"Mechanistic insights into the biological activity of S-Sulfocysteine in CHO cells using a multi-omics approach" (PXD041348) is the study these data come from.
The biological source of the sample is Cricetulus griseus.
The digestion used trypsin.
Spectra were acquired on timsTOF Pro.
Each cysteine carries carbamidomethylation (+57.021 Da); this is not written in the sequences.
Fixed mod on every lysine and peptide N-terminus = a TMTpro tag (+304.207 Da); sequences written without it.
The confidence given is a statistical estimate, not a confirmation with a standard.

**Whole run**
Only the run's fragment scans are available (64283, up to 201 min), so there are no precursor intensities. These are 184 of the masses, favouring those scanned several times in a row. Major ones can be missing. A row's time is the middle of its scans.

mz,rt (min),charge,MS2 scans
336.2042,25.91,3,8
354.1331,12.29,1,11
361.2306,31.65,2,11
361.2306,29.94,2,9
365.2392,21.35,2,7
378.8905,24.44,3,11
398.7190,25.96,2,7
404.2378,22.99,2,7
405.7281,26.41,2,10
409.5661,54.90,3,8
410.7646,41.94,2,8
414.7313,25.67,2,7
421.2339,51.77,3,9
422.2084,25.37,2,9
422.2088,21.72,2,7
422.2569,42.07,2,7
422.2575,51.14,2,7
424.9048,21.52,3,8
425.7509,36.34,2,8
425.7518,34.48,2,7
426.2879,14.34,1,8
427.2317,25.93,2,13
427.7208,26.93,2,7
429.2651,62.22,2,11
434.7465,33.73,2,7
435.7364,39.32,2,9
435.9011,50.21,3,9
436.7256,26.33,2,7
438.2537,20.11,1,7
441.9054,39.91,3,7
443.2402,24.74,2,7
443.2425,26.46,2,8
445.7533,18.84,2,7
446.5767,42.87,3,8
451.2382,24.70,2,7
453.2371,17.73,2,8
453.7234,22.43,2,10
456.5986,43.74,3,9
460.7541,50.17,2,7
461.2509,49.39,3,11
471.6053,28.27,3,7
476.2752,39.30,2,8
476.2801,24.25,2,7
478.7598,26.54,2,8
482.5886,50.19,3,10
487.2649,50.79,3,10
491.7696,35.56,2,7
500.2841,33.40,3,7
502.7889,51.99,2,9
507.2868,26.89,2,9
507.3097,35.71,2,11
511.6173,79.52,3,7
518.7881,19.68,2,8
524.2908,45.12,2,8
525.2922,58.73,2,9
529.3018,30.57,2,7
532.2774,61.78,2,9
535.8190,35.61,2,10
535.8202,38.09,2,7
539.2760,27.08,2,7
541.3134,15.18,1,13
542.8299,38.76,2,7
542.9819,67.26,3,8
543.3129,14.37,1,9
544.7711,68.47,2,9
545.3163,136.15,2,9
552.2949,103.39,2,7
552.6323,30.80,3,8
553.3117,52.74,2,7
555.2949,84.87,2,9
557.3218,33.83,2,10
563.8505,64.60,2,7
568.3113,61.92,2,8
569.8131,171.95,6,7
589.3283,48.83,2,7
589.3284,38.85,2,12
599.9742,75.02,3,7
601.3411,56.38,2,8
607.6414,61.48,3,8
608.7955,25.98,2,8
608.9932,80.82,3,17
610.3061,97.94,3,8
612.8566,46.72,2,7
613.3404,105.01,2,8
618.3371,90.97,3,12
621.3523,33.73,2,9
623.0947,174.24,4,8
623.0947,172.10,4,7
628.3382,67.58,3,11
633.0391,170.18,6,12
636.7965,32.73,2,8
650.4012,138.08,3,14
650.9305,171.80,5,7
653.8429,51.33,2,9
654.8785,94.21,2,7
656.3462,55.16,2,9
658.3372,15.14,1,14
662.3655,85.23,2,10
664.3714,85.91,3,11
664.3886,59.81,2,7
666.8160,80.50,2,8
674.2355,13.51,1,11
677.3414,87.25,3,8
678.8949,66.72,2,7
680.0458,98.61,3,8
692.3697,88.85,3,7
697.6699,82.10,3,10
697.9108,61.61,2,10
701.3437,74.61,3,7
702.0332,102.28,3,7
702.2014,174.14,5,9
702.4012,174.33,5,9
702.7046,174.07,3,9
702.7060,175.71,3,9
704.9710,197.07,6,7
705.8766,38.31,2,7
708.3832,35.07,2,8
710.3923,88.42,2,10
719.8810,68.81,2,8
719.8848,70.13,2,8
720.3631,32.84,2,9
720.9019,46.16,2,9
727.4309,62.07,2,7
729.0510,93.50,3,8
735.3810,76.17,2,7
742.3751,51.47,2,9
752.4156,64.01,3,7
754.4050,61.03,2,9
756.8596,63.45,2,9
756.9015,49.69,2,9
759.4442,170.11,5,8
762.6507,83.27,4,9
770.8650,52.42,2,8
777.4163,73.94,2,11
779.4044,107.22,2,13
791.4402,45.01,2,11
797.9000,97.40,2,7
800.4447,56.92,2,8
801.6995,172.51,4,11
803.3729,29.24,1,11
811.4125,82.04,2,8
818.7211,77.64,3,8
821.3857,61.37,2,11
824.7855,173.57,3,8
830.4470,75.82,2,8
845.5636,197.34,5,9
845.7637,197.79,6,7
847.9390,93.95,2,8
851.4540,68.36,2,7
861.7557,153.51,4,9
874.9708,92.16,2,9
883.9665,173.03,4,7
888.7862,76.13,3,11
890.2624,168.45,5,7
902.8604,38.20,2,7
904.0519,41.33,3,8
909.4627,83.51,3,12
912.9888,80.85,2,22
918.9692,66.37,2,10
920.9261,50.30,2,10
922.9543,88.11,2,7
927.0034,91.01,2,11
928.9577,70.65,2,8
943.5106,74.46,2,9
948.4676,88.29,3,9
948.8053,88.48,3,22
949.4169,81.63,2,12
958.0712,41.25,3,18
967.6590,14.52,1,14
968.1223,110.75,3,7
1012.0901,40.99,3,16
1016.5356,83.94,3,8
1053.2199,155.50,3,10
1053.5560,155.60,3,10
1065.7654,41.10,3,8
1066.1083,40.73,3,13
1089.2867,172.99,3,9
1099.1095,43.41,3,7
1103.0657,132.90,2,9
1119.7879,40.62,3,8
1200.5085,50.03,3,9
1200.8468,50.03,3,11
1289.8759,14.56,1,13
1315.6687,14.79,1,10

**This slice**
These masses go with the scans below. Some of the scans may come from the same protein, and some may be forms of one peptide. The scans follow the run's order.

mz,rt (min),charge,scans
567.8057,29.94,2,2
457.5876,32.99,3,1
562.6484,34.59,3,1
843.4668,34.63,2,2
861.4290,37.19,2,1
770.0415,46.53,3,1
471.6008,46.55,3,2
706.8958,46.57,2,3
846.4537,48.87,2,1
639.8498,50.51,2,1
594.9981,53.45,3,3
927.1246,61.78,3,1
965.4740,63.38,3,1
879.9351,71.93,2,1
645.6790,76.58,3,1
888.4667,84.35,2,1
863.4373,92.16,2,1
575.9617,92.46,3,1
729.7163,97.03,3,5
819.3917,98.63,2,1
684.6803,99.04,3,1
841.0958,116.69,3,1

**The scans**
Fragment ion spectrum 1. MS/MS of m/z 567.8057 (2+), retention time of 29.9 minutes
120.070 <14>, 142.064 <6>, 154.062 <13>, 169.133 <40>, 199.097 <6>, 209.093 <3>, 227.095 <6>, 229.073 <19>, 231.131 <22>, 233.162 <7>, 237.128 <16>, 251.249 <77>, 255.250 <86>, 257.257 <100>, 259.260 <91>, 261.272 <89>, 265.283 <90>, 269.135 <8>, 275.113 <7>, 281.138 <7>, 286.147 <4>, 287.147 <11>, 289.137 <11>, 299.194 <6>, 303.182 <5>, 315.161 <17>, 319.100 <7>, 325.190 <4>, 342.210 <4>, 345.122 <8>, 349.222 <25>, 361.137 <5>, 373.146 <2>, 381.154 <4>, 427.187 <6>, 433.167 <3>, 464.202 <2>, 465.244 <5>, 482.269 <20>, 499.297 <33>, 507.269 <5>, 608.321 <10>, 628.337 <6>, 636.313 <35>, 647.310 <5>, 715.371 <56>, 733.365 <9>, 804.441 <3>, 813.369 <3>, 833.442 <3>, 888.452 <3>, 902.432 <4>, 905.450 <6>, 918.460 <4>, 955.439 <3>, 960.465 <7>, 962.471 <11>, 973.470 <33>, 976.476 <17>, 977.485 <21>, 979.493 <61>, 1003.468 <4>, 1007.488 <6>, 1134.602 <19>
Peak labels:
  286.147 y2-NH3
  482.269 y4-NH3
  499.297 y4
  507.269 b2
  608.321 a3
  628.337 y5
  636.313 b3
  715.371 y6
  733.365 b4
  1134.602 parent
Shortlist:
1. DSEPVQR | 80%
Protein: Ras GTPase-activating protein-binding protein 2 (H671_1g3433, A0A061IHV8), if the peptide is right

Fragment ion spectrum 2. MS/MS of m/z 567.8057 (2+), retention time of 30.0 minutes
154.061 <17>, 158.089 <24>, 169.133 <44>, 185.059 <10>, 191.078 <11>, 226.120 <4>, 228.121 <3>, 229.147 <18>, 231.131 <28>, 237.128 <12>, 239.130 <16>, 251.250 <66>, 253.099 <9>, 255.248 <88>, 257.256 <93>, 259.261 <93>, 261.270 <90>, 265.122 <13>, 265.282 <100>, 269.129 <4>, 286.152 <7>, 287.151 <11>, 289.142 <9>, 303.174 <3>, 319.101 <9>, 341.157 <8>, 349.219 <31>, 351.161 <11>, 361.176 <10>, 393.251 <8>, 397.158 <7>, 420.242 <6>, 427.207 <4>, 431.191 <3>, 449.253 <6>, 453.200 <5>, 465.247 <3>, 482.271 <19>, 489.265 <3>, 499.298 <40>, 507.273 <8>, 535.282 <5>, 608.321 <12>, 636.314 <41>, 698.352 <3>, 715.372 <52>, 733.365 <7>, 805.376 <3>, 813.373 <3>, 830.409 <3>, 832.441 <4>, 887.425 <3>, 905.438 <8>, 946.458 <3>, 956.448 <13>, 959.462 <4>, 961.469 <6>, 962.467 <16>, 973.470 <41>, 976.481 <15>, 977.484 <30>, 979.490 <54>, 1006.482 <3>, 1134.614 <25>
Peak labels:
  286.152 y2-NH3
  303.174 y2
  420.242 b1
  482.271 y4-NH3
  489.265 b2-H2O
  499.298 y4
  507.273 b2
  608.321 a3
  636.314 b3
  698.352 y6-NH3
  715.372 y6
  733.365 b4
  832.441 b5
Shortlist:
1. DSEPVQR | 95%
Protein: Ras GTPase-activating protein-binding protein 2 (H671_1g3433, A0A061IHV8)

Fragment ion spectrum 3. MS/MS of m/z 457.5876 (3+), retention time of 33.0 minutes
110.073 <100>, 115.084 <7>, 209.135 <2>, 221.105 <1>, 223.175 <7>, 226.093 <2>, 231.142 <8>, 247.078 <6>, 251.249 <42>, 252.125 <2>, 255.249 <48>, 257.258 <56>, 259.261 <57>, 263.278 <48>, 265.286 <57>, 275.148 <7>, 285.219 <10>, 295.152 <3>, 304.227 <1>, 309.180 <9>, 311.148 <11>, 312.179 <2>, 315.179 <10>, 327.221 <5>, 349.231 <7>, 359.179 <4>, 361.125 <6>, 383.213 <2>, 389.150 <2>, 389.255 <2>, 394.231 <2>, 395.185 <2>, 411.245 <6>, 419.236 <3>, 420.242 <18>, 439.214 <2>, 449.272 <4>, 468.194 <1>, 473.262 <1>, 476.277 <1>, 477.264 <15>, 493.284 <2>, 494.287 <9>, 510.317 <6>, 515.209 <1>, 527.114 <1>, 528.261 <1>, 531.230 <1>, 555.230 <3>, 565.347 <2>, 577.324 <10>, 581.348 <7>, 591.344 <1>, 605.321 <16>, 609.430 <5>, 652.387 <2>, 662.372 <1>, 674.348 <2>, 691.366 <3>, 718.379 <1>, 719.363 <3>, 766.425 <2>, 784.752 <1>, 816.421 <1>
Peak labels:
  110.073 imm. H
  295.152 y2-NH3
  312.179 y2
  411.245 y3
  420.242 b1
  449.272 a2
  477.264 b2
  493.284 y4-NH3
  510.317 y4
  577.324 a3
  581.348 y5
  605.321 b3
  652.387 y6
  691.366 a4
  719.363 b4
  766.425 y7
Shortlist:
1. N(+0.98)GQNAAVVHR | 99%
Protein: Torsin-1A-interacting protein 1 (Tor1aip1, G3H7I9)

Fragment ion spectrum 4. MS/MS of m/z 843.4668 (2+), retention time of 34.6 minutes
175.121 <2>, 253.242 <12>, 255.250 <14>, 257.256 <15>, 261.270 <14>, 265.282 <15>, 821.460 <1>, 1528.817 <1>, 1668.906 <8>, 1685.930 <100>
Peak labels:
  175.121 y1
  1685.930 parent
Shortlist:
1. TTEAEKNER | 60%
Protein: Moesin (Msn, A0A8C2N5H4), if the peptide is right

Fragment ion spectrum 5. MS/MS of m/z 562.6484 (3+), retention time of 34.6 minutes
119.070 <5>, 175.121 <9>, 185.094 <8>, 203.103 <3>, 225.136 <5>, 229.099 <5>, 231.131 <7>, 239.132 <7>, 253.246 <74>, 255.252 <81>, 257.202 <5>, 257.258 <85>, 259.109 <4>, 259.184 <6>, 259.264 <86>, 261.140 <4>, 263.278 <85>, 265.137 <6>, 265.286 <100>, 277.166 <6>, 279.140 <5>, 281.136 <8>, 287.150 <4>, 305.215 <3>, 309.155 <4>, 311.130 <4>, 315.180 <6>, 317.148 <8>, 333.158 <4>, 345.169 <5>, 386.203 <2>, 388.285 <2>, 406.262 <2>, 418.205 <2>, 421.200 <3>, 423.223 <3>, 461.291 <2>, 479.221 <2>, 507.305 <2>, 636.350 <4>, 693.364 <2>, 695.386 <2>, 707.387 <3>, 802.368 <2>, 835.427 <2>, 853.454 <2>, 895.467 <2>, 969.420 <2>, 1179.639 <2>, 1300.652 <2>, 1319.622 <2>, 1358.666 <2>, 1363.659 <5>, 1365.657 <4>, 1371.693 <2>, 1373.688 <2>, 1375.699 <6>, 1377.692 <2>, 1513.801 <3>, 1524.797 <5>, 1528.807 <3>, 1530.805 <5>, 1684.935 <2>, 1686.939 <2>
Peak labels:
  175.121 y1
  305.215 tag ion
  406.262 b1
  418.205 y3
  507.305 b2
  636.350 b3
  707.387 b4
  1179.639 y7
Shortlist:
1. TTEAEKNER | 90%
Protein: Moesin (Msn, A0A8C2N5H4)

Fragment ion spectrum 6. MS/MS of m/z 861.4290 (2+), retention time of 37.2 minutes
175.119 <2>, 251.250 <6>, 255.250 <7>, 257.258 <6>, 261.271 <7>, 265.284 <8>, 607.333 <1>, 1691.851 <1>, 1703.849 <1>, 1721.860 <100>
Peak labels:
  175.119 y1
  607.333 b3
  1721.860 parent
Shortlist:
1. QSSPATSPTPSSDR | 60%
Protein: Neuron navigator 3 (A0A8C2MYA2), if the peptide is right

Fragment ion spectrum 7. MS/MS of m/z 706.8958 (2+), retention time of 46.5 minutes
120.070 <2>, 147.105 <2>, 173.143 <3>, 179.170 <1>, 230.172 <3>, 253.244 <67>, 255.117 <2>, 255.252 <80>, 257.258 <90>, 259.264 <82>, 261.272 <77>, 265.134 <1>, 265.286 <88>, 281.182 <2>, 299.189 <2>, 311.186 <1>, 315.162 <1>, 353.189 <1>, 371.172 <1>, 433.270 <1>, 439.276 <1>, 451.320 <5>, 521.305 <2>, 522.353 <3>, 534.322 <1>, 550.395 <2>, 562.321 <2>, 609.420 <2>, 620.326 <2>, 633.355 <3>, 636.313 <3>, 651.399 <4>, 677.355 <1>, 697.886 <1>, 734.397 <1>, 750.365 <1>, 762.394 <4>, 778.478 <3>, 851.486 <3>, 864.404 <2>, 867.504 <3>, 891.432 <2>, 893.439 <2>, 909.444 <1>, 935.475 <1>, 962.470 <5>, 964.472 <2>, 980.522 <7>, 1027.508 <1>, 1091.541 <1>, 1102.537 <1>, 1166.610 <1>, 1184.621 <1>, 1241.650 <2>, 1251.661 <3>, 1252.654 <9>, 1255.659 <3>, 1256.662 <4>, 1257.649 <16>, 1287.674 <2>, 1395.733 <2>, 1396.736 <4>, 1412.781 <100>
Peak labels:
  433.270 b1
  451.320 y1
  522.353 y2
  534.322 a2
  562.321 b2
  633.355 b3
  651.399 y3
  697.886 parent-H2O^2+
  734.397 a4
  762.394 b4
  851.486 y5
  891.432 b5
  962.470 b6
  980.522 y6
  1412.781 parent
Shortlist:
1. QEAEEAK | 90%
Protein: Moesin (Msn, A0A8C2N5H4)

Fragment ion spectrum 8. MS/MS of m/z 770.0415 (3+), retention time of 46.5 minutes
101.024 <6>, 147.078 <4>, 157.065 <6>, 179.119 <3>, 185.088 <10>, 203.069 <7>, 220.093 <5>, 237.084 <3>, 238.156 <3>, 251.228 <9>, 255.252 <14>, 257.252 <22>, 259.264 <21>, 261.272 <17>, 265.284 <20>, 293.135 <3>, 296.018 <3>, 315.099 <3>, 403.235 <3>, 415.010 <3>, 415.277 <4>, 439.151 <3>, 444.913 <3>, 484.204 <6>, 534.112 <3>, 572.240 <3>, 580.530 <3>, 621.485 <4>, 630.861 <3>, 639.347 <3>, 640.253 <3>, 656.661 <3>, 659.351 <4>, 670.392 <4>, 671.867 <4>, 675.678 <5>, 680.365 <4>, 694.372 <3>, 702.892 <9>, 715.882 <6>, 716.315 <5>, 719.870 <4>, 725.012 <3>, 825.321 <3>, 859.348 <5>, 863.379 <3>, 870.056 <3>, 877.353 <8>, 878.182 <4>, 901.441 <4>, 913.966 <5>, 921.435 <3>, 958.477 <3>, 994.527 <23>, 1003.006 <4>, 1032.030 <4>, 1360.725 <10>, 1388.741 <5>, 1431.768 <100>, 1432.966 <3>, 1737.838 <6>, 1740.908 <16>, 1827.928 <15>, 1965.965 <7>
Peak labels:
  203.069 y2-NH3
  220.093 y2
  484.204 internal PPDSS
  671.867 b10-H2O^2+
  859.348 y9-H2O
  877.353 y9
  1360.725 b10
  1431.768 b11
  1740.908 b14
  1827.928 b15
Shortlist:
1. HSRPPDPPATAPPDSSSSSN | 75%
Protein: Cdc42-interacting protein 4 (I79_008229, G3HCL8), if the peptide is right

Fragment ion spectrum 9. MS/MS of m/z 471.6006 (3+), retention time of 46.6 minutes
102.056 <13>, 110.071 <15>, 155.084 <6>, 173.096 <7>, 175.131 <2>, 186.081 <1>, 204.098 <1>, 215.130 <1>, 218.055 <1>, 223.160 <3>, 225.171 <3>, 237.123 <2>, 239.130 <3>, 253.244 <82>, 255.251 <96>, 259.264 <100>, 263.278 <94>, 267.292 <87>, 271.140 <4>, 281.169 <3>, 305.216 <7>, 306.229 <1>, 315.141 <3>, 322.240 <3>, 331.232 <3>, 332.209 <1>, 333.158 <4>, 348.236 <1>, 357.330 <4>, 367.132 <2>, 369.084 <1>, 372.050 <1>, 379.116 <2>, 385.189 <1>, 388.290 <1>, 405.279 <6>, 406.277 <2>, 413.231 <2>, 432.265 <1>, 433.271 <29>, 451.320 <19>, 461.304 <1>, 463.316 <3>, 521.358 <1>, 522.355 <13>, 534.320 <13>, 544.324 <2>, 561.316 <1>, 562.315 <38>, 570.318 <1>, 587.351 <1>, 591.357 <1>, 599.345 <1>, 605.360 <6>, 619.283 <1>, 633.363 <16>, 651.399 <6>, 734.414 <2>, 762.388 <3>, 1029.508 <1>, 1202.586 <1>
Same neutral mass as scan 7, at another charge and at about the same time. Recurring here: scan 7's b1, b2, b3, b4, y1, y2 and y3.
Peak labels:
  102.056 imm. E
  305.216 tag ion
  405.279 a1
  433.271 b1
  451.320 y1
  522.355 y2
  534.320 a2
  562.315 b2
  605.360 a3
  633.363 b3
  651.399 y3
  762.388 b4
Shortlist:
1. QEAEEAK | 99%
Protein: Moesin (Msn, A0A8C2N5H4)

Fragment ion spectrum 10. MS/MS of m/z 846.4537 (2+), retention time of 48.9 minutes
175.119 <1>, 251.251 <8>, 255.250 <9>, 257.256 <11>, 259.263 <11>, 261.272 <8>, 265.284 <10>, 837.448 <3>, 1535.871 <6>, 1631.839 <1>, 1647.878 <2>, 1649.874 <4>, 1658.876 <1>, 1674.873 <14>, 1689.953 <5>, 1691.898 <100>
Peak labels:
  175.119 y1
  837.448 parent-H2O^2+
  1691.898 parent
Shortlist:
1. AQQELEEQTRR | 60%
Protein: Moesin (Msn, A0A8C2N5H4), if the peptide is right

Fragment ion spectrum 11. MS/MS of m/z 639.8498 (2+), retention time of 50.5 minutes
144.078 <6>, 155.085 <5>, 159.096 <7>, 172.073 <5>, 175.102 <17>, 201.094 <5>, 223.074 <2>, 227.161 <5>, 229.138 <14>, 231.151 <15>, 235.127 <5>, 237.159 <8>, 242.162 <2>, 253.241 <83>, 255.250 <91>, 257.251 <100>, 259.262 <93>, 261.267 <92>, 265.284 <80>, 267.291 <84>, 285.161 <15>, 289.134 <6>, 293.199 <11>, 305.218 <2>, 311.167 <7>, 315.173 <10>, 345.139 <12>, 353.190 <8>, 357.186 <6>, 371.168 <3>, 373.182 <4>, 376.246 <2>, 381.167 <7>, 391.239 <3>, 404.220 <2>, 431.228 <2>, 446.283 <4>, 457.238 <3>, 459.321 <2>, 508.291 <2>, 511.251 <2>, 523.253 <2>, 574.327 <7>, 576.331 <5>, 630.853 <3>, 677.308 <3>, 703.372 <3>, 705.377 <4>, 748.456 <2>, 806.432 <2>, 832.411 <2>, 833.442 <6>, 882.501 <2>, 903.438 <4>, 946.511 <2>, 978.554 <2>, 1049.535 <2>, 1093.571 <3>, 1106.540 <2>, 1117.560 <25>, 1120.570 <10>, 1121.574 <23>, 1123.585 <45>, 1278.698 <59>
Peak labels:
  315.173 y3-H2O
  376.246 b1
  574.327 y5
  576.331 b3
  630.853 parent-H2O^2+
  703.372 y6
  705.377 b4
  832.411 y7
  833.442 b5
  903.438 y8
  946.511 b6
  1278.698 parent
Shortlist:
1. AAEEQLSAR | 90%
Protein: HAUS augmin-like complex subunit 1 isoform X3 (Haus1, A0A8C2M059)

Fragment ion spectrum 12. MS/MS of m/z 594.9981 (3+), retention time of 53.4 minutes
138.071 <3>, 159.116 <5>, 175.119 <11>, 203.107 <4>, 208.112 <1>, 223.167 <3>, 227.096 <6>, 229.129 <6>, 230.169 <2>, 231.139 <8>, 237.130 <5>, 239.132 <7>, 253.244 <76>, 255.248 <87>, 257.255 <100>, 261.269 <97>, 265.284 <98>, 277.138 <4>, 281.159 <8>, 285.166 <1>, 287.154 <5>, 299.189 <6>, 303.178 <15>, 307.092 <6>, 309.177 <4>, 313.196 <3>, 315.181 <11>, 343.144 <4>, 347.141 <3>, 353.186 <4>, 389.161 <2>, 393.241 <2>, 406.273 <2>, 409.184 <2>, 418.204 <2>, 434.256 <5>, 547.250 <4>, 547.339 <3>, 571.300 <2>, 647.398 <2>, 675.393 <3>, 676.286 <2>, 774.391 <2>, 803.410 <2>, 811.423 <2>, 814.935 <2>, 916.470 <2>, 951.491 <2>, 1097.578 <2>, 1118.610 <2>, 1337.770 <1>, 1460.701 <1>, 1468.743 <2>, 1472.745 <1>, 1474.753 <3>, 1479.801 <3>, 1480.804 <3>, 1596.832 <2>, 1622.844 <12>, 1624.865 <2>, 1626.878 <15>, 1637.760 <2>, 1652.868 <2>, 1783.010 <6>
Peak labels:
  175.119 y1
  285.166 y2-H2O
  303.178 y2
  418.204 y3
  434.256 b1
  547.250 y4
  547.339 b2
  647.398 a3
  675.393 b3
  676.286 y5
  1480.804 b7
Shortlist:
1. ELQKEEDQR | 90%
Protein: Cdc42-interacting protein 4 (I79_008229, G3HCL8)

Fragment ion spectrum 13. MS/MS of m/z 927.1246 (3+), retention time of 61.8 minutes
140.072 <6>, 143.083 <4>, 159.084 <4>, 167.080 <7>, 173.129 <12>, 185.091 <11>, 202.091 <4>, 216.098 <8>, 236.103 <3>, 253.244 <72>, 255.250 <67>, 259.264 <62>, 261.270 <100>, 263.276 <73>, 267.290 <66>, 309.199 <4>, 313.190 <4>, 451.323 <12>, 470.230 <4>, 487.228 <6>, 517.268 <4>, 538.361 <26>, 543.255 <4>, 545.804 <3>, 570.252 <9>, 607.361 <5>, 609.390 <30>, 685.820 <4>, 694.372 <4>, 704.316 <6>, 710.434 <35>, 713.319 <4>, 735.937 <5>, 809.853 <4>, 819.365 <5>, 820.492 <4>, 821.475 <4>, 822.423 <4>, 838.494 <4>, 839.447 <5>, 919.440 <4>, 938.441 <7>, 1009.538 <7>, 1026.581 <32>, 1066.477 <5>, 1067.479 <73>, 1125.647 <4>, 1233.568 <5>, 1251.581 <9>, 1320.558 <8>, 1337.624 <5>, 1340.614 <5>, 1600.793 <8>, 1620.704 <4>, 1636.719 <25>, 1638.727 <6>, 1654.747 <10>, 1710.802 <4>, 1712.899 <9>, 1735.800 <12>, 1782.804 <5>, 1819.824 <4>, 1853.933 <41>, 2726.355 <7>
Peak labels:
  451.323 y1
  538.361 y2
  609.390 y3
  694.372 b4
  710.434 y4
  820.492 y5-H2O
  821.475 y5-NH3
  838.494 y5
  938.441 b6
  1009.538 y7-NH3
  1026.581 y7
  1067.479 b7
  1125.647 y8
  1233.568 b9-H2O
  1251.581 b9
  1636.719 b13-H2O
  1654.747 b13
  1712.899 y14
  1735.800 b14-H2O
Shortlist:
1. SQSSEDEPSSSQTVTSQTASK | 99%
Protein: Torsin-1A-interacting protein 1 (Tor1aip1, G3H7I9)

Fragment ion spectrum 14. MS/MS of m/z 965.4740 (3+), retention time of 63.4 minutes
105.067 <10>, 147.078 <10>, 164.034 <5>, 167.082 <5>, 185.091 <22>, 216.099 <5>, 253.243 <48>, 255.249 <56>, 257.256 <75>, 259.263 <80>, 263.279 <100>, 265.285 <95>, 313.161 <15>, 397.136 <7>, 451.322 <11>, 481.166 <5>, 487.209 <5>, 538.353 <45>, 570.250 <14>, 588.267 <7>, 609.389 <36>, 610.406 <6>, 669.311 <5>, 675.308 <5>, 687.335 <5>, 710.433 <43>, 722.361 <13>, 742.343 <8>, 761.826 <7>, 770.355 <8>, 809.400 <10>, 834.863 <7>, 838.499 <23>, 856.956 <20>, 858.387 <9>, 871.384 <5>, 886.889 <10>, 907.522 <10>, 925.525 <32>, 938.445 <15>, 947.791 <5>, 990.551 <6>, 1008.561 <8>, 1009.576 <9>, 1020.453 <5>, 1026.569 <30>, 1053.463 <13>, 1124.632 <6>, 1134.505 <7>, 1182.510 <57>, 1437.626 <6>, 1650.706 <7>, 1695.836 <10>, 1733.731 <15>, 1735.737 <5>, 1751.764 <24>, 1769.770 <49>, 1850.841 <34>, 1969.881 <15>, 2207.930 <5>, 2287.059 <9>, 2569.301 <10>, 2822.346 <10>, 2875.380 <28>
Relative to scan 13, the neutral mass is about 115.05 Da heavier. Shared peaks include scan 13's y1, y2, y3, y4, y5 and y7. Moved by the same mass: that scan's b7 to 1182.510 (b8 here), b13 to 1769.770 (b14 here).
Peak labels:
  451.322 y1
  538.353 y2
  588.267 internal PSSSQT
  609.389 y3
  710.433 y4
  722.361 b4
  809.400 b5
  838.499 y5
  856.956 y14^2+
  907.522 y6-H2O
  925.525 y6
  938.445 b6
  1008.561 y7-H2O
  1026.569 y7
  1053.463 b7
  1182.510 b8
  1650.706 b13-H2O
  1751.764 b14-H2O
  1769.770 b14
  1850.841 b15-H2O
  1969.881 b16
Shortlist:
1. DSQSSEDEPSSSQTVTSQTASK | 99%
Protein: Torsin-1A-interacting protein 1 (Tor1aip1, G3H7I9)

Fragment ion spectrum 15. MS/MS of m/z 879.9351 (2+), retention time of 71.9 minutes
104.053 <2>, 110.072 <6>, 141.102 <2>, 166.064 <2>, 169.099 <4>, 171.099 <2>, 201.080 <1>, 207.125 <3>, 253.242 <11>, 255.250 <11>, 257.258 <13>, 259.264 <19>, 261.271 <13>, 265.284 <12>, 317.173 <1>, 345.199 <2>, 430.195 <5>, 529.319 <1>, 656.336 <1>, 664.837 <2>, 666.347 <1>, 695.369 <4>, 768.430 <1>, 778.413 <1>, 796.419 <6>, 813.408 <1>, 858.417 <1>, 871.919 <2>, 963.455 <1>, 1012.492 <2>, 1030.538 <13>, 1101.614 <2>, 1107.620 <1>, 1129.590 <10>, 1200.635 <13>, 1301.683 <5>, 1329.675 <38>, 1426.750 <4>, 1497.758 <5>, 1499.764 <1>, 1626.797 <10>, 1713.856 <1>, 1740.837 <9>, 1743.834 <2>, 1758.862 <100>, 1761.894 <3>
Peak labels:
  104.053 imm. M
  110.072 imm. H
  430.195 y4
  656.336 b10-H2O^2+
  695.369 b4
  778.413 b5-H2O
  796.419 b5
  963.455 y9
  1030.538 b7
  1129.590 b8
  1200.635 b9
  1301.683 a10
  1329.675 b10
  1426.750 b11
  1497.758 b12
  1626.797 b13
  1758.862 parent
Shortlist:
1. TAMSTPHVAEPAEN | 99%
Protein: Moesin (Msn, A0A8C2N5H4)

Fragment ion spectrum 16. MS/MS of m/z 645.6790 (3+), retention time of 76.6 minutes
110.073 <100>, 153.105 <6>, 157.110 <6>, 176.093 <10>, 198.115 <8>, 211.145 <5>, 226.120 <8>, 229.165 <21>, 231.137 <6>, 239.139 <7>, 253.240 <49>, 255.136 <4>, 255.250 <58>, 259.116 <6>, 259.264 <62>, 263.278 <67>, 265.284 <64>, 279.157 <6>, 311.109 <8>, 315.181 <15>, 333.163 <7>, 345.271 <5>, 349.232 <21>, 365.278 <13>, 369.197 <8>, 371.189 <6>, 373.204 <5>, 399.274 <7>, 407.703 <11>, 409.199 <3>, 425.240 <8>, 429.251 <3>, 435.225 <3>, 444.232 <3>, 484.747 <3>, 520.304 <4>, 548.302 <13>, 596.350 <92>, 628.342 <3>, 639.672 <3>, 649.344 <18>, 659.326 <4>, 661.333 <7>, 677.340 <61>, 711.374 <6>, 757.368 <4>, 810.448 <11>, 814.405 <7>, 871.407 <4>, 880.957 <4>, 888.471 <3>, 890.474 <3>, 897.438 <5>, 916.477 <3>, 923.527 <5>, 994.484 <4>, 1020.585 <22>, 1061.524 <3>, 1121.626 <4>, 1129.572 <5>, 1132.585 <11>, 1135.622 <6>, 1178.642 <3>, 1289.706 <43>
Peak labels:
  110.073 imm. H
  407.703 b5^2+
  425.240 internal PLVD
  520.304 a3
  548.302 b3
  596.350 y5
  639.672 parent-H2O^3+
  649.344 a4
  659.326 b4-H2O
  661.333 b10-H2O^2+
  677.340 b4
  711.374 y6
  810.448 y7
  814.405 b5
  880.957 b14^2+
  897.438 b6-H2O
  923.527 y8
  994.484 b7-H2O
  1020.585 y9
  1121.626 y10
Shortlist:
1. GGEEHTPLVDPQVPR | 99%
Protein: Tubby-like protein (Tulp3, A0A8C2M6Q0)

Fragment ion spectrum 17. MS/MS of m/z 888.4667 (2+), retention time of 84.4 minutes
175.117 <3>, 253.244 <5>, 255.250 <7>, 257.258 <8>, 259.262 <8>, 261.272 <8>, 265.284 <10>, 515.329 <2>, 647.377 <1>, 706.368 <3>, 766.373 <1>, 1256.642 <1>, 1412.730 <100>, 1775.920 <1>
Peak labels: no assignments
Shortlist: not identified

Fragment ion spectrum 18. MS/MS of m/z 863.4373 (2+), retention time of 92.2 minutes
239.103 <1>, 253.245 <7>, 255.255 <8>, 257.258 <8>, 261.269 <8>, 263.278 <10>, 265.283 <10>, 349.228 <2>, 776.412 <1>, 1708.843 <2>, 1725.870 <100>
Peak labels:
  776.412 b4
  1725.870 parent
Shortlist:
1. QEVDQELSNGFR | 60%
Protein: Torsin-1A-interacting protein 1 (Tor1aip1, G3H7I9), if the peptide is right

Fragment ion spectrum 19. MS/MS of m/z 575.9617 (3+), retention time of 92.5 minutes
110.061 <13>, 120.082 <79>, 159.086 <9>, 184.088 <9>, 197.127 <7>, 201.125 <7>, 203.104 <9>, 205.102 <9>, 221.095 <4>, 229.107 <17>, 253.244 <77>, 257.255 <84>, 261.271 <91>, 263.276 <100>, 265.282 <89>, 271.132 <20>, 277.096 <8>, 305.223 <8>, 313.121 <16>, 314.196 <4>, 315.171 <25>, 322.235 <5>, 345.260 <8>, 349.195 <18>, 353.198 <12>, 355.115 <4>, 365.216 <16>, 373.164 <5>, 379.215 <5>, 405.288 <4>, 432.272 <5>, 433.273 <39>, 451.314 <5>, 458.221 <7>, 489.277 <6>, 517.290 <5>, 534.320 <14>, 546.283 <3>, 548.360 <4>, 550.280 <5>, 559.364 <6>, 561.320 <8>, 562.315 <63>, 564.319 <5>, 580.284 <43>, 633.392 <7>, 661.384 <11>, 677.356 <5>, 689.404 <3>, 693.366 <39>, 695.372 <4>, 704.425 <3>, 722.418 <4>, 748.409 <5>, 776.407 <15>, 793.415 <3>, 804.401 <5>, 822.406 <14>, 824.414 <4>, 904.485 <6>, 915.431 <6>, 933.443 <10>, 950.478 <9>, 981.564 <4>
Peak labels:
  120.082 imm. F
  379.215 y3
  433.273 b1
  458.221 internal QELS
  534.320 a2
  562.315 b2
  580.284 y5
  633.392 a3
  661.384 b3
  693.366 y6
  776.407 b4
  804.401 y7-H2O
  822.406 y7
  904.485 b5
  933.443 y8-NH3
  950.478 y8
Shortlist:
1. QEVDQELSNGFR | 99%
Protein: Torsin-1A-interacting protein 1 (Tor1aip1, G3H7I9)

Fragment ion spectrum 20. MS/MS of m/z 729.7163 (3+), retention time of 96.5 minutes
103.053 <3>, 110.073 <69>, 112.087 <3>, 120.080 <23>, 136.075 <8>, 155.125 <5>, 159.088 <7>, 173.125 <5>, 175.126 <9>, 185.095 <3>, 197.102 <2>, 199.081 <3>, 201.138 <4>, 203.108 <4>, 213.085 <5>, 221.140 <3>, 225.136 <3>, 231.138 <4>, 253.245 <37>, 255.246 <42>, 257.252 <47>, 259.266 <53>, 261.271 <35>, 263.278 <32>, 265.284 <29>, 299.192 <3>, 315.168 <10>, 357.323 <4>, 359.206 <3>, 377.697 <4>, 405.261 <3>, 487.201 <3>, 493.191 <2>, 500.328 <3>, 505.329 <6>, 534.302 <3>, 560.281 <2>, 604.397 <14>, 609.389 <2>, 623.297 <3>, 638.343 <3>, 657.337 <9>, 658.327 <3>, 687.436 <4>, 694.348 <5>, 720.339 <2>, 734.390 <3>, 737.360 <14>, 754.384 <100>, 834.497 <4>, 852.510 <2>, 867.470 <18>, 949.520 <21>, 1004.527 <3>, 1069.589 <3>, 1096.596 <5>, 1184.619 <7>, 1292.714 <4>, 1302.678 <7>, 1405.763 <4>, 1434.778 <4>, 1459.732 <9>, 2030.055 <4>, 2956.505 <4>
Peak labels:
  110.073 imm. H
  112.087 imm. R-NH3
  120.080 imm. F
  377.697 y6^2+
  493.191 internal TEDF
  505.329 b2
  560.281 y4
  604.397 b3
  657.337 y5
  687.436 b4-H2O
  737.360 y6-NH3
  754.384 y6
  834.497 b5
  867.470 y7
  949.520 b6
  1004.527 y8
  1096.596 b7
  1302.678 b9-H2O
Shortlist:
1. TVVTEDFSHLPPEQQR | 99%
Protein: Cdc42-interacting protein 4 (I79_008229, G3HCL8)

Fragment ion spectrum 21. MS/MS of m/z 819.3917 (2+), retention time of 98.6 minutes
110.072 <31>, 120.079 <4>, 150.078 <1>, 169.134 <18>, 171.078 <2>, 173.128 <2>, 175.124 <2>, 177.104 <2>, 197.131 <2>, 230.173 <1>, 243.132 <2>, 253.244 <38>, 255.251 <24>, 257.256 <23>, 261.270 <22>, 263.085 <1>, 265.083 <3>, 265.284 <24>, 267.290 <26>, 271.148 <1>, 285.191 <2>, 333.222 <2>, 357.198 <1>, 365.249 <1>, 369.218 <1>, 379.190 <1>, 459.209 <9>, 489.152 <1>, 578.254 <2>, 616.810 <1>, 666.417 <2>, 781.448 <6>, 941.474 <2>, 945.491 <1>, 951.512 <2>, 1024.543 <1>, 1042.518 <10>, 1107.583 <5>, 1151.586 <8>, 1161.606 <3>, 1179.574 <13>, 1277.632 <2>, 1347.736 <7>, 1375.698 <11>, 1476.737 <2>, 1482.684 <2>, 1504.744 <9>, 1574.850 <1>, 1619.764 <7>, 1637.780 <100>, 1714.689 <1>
Peak labels:
  110.072 imm. H
  120.079 imm. F
  263.085 y2
  459.209 y4
  578.254 y5-H2O
  666.417 b3
  781.448 b4
  941.474 b5
  1042.518 b6
  1151.586 a7
  1179.574 b7
  1375.698 b9
  1504.744 b10
  1637.780 parent
Shortlist:
1. FTLDCTHPVED | 99%
Protein: Large ribosomal subunit protein eL22 (Rpl22, A0A3L7IA10)

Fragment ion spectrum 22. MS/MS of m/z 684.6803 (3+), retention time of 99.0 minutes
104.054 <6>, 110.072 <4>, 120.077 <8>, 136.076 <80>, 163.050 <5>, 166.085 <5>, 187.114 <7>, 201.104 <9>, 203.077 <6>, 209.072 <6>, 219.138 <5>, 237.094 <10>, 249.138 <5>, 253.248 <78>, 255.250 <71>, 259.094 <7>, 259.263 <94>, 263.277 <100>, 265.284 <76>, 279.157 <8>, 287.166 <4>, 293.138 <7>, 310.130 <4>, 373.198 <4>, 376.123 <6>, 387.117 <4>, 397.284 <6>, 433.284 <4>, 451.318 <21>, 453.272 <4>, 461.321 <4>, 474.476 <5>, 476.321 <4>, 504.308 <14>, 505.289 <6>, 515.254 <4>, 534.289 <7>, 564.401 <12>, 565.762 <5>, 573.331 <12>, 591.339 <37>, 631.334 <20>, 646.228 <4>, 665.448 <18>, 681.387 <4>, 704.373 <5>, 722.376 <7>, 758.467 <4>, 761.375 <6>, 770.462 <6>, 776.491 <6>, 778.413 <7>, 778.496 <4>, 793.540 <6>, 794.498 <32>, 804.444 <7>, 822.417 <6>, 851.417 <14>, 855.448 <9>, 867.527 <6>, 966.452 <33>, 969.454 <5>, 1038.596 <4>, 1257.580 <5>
Peak labels:
  104.054 imm. M
  136.076 imm. Y
  451.318 y1
  504.308 b2
  564.401 y2
  573.331 b3-H2O
  591.339 b3
  665.448 y3
  704.373 b4-H2O
  722.376 b4
  851.417 b5
  966.452 b6
Shortlist:
1. QASMEDYEETIK | 90%
Protein: Alpha-aminoadipic semialdehyde dehydrogenase (Aldh7a1, A0A8C2QGC7)

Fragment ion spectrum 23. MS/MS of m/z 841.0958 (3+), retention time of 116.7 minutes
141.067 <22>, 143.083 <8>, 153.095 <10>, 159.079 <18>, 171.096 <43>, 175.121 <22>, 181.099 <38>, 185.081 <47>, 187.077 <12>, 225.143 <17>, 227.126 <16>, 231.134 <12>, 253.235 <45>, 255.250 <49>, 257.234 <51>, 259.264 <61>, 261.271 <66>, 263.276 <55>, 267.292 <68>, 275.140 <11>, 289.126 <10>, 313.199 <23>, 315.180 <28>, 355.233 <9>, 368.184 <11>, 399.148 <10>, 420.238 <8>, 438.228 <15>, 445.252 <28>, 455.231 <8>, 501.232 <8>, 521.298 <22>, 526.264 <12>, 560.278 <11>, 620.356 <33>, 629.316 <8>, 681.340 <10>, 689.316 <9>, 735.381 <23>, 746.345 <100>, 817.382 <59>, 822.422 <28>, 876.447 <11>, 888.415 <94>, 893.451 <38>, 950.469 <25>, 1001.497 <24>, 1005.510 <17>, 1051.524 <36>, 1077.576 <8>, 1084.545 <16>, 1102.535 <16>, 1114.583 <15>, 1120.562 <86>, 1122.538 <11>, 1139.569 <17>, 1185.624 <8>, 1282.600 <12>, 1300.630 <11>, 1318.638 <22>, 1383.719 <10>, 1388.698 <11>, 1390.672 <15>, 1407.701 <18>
Peak labels:
  143.083 internal AA
  175.121 y1
  420.238 b1
  445.252 y5
  521.298 b2
  560.278 y6
  620.356 b3
  689.316 y7
  735.381 b4
  746.345 y8
  817.382 y9
  822.422 b5
  888.415 y10
  893.451 b6
  950.469 b7
  1001.497 y11
  1051.524 b8
  1114.583 y12
  1120.562 b9-H2O
  1185.624 y13
  1318.638 b11-H2O
  1383.719 y15
  1407.701 b12
Shortlist:
1. DTVDSAGTSPTALLAAGEDAGAAR | 99%
Protein: Tumor protein p63-regulated gene 1-like protein isoform X2 (Tprg1l, A0A3L7I9N6)

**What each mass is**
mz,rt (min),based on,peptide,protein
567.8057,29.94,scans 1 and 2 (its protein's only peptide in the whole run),DSEPVQR,Ras GTPase-activating protein-binding protein 2 (A0A061IHV8) (rests on one peptide)
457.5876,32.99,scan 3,N(+0.98)GQNAAVVHR,Tor1aip1
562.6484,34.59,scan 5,TTEAEKNER,Msn
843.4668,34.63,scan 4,TTEAEKNER (uncertain),"Msn, if the peptide is right"
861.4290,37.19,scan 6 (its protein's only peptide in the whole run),QSSPATSPTPSSDR (uncertain),"Neuron navigator 3 (A0A8C2MYA2), if the peptide is right (rests on one peptide)"
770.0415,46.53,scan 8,HSRPPDPPATAPPDSSSSSN (uncertain),"Cdc42-interacting protein 4 (G3HCL8), if the peptide is right"
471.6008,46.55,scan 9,QEAEEAK,Msn
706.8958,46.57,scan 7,QEAEEAK,Msn
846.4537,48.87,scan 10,AQQELEEQTRR (uncertain),"Msn, if the peptide is right"
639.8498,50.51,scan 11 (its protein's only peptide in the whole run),AAEEQLSAR,Haus1 (rests on one peptide)
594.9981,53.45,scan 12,ELQKEEDQR,Cdc42-interacting protein 4 (G3HCL8)
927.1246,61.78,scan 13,SQSSEDEPSSSQTVTSQTASK,Tor1aip1
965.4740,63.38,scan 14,DSQSSEDEPSSSQTVTSQTASK,Tor1aip1
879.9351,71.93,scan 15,TAMSTPHVAEPAEN,Msn
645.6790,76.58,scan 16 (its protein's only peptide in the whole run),GGEEHTPLVDPQVPR,Tulp3 (rests on one peptide)
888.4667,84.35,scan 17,not assigned,-
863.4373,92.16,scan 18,QEVDQELSNGFR (uncertain),"Tor1aip1, if the peptide is right"
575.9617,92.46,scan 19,QEVDQELSNGFR,Tor1aip1
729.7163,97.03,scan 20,TVVTEDFSHLPPEQQR,Cdc42-interacting protein 4 (G3HCL8)
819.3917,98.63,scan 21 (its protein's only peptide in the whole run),FTLDCTHPVED,Rpl22 (rests on one peptide)
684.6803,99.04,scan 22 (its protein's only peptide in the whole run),QASMEDYEETIK,Aldh7a1 (rests on one peptide)
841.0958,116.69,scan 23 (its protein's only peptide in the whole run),DTVDSAGTSPTALLAAGEDAGAAR,Tprg1l (rests on one peptide)

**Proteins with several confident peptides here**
- Scans 3, 13, 14 and 19: 4 peptides of Torsin-1A-interacting protein 1 (Tor1aip1, G3H7I9). These scans cover residues 152-173 and 469-490 of its 593 residues. Scan 18 may belong here too.
- Scans 5, 7, 9 and 15: 3 peptides of Moesin (Msn, A0A8C2N5H4). These scans cover residues 394-400, 465-478 and 509-517 of its 577 residues. Scans 4 and 10 may belong here too.
- Scans 12 and 20: 2 peptides of Cdc42-interacting protein 4 (I79_008229, G3HCL8). These scans cover residues 392-407 and 420-428 of its 610 residues. Scan 8 may belong here too.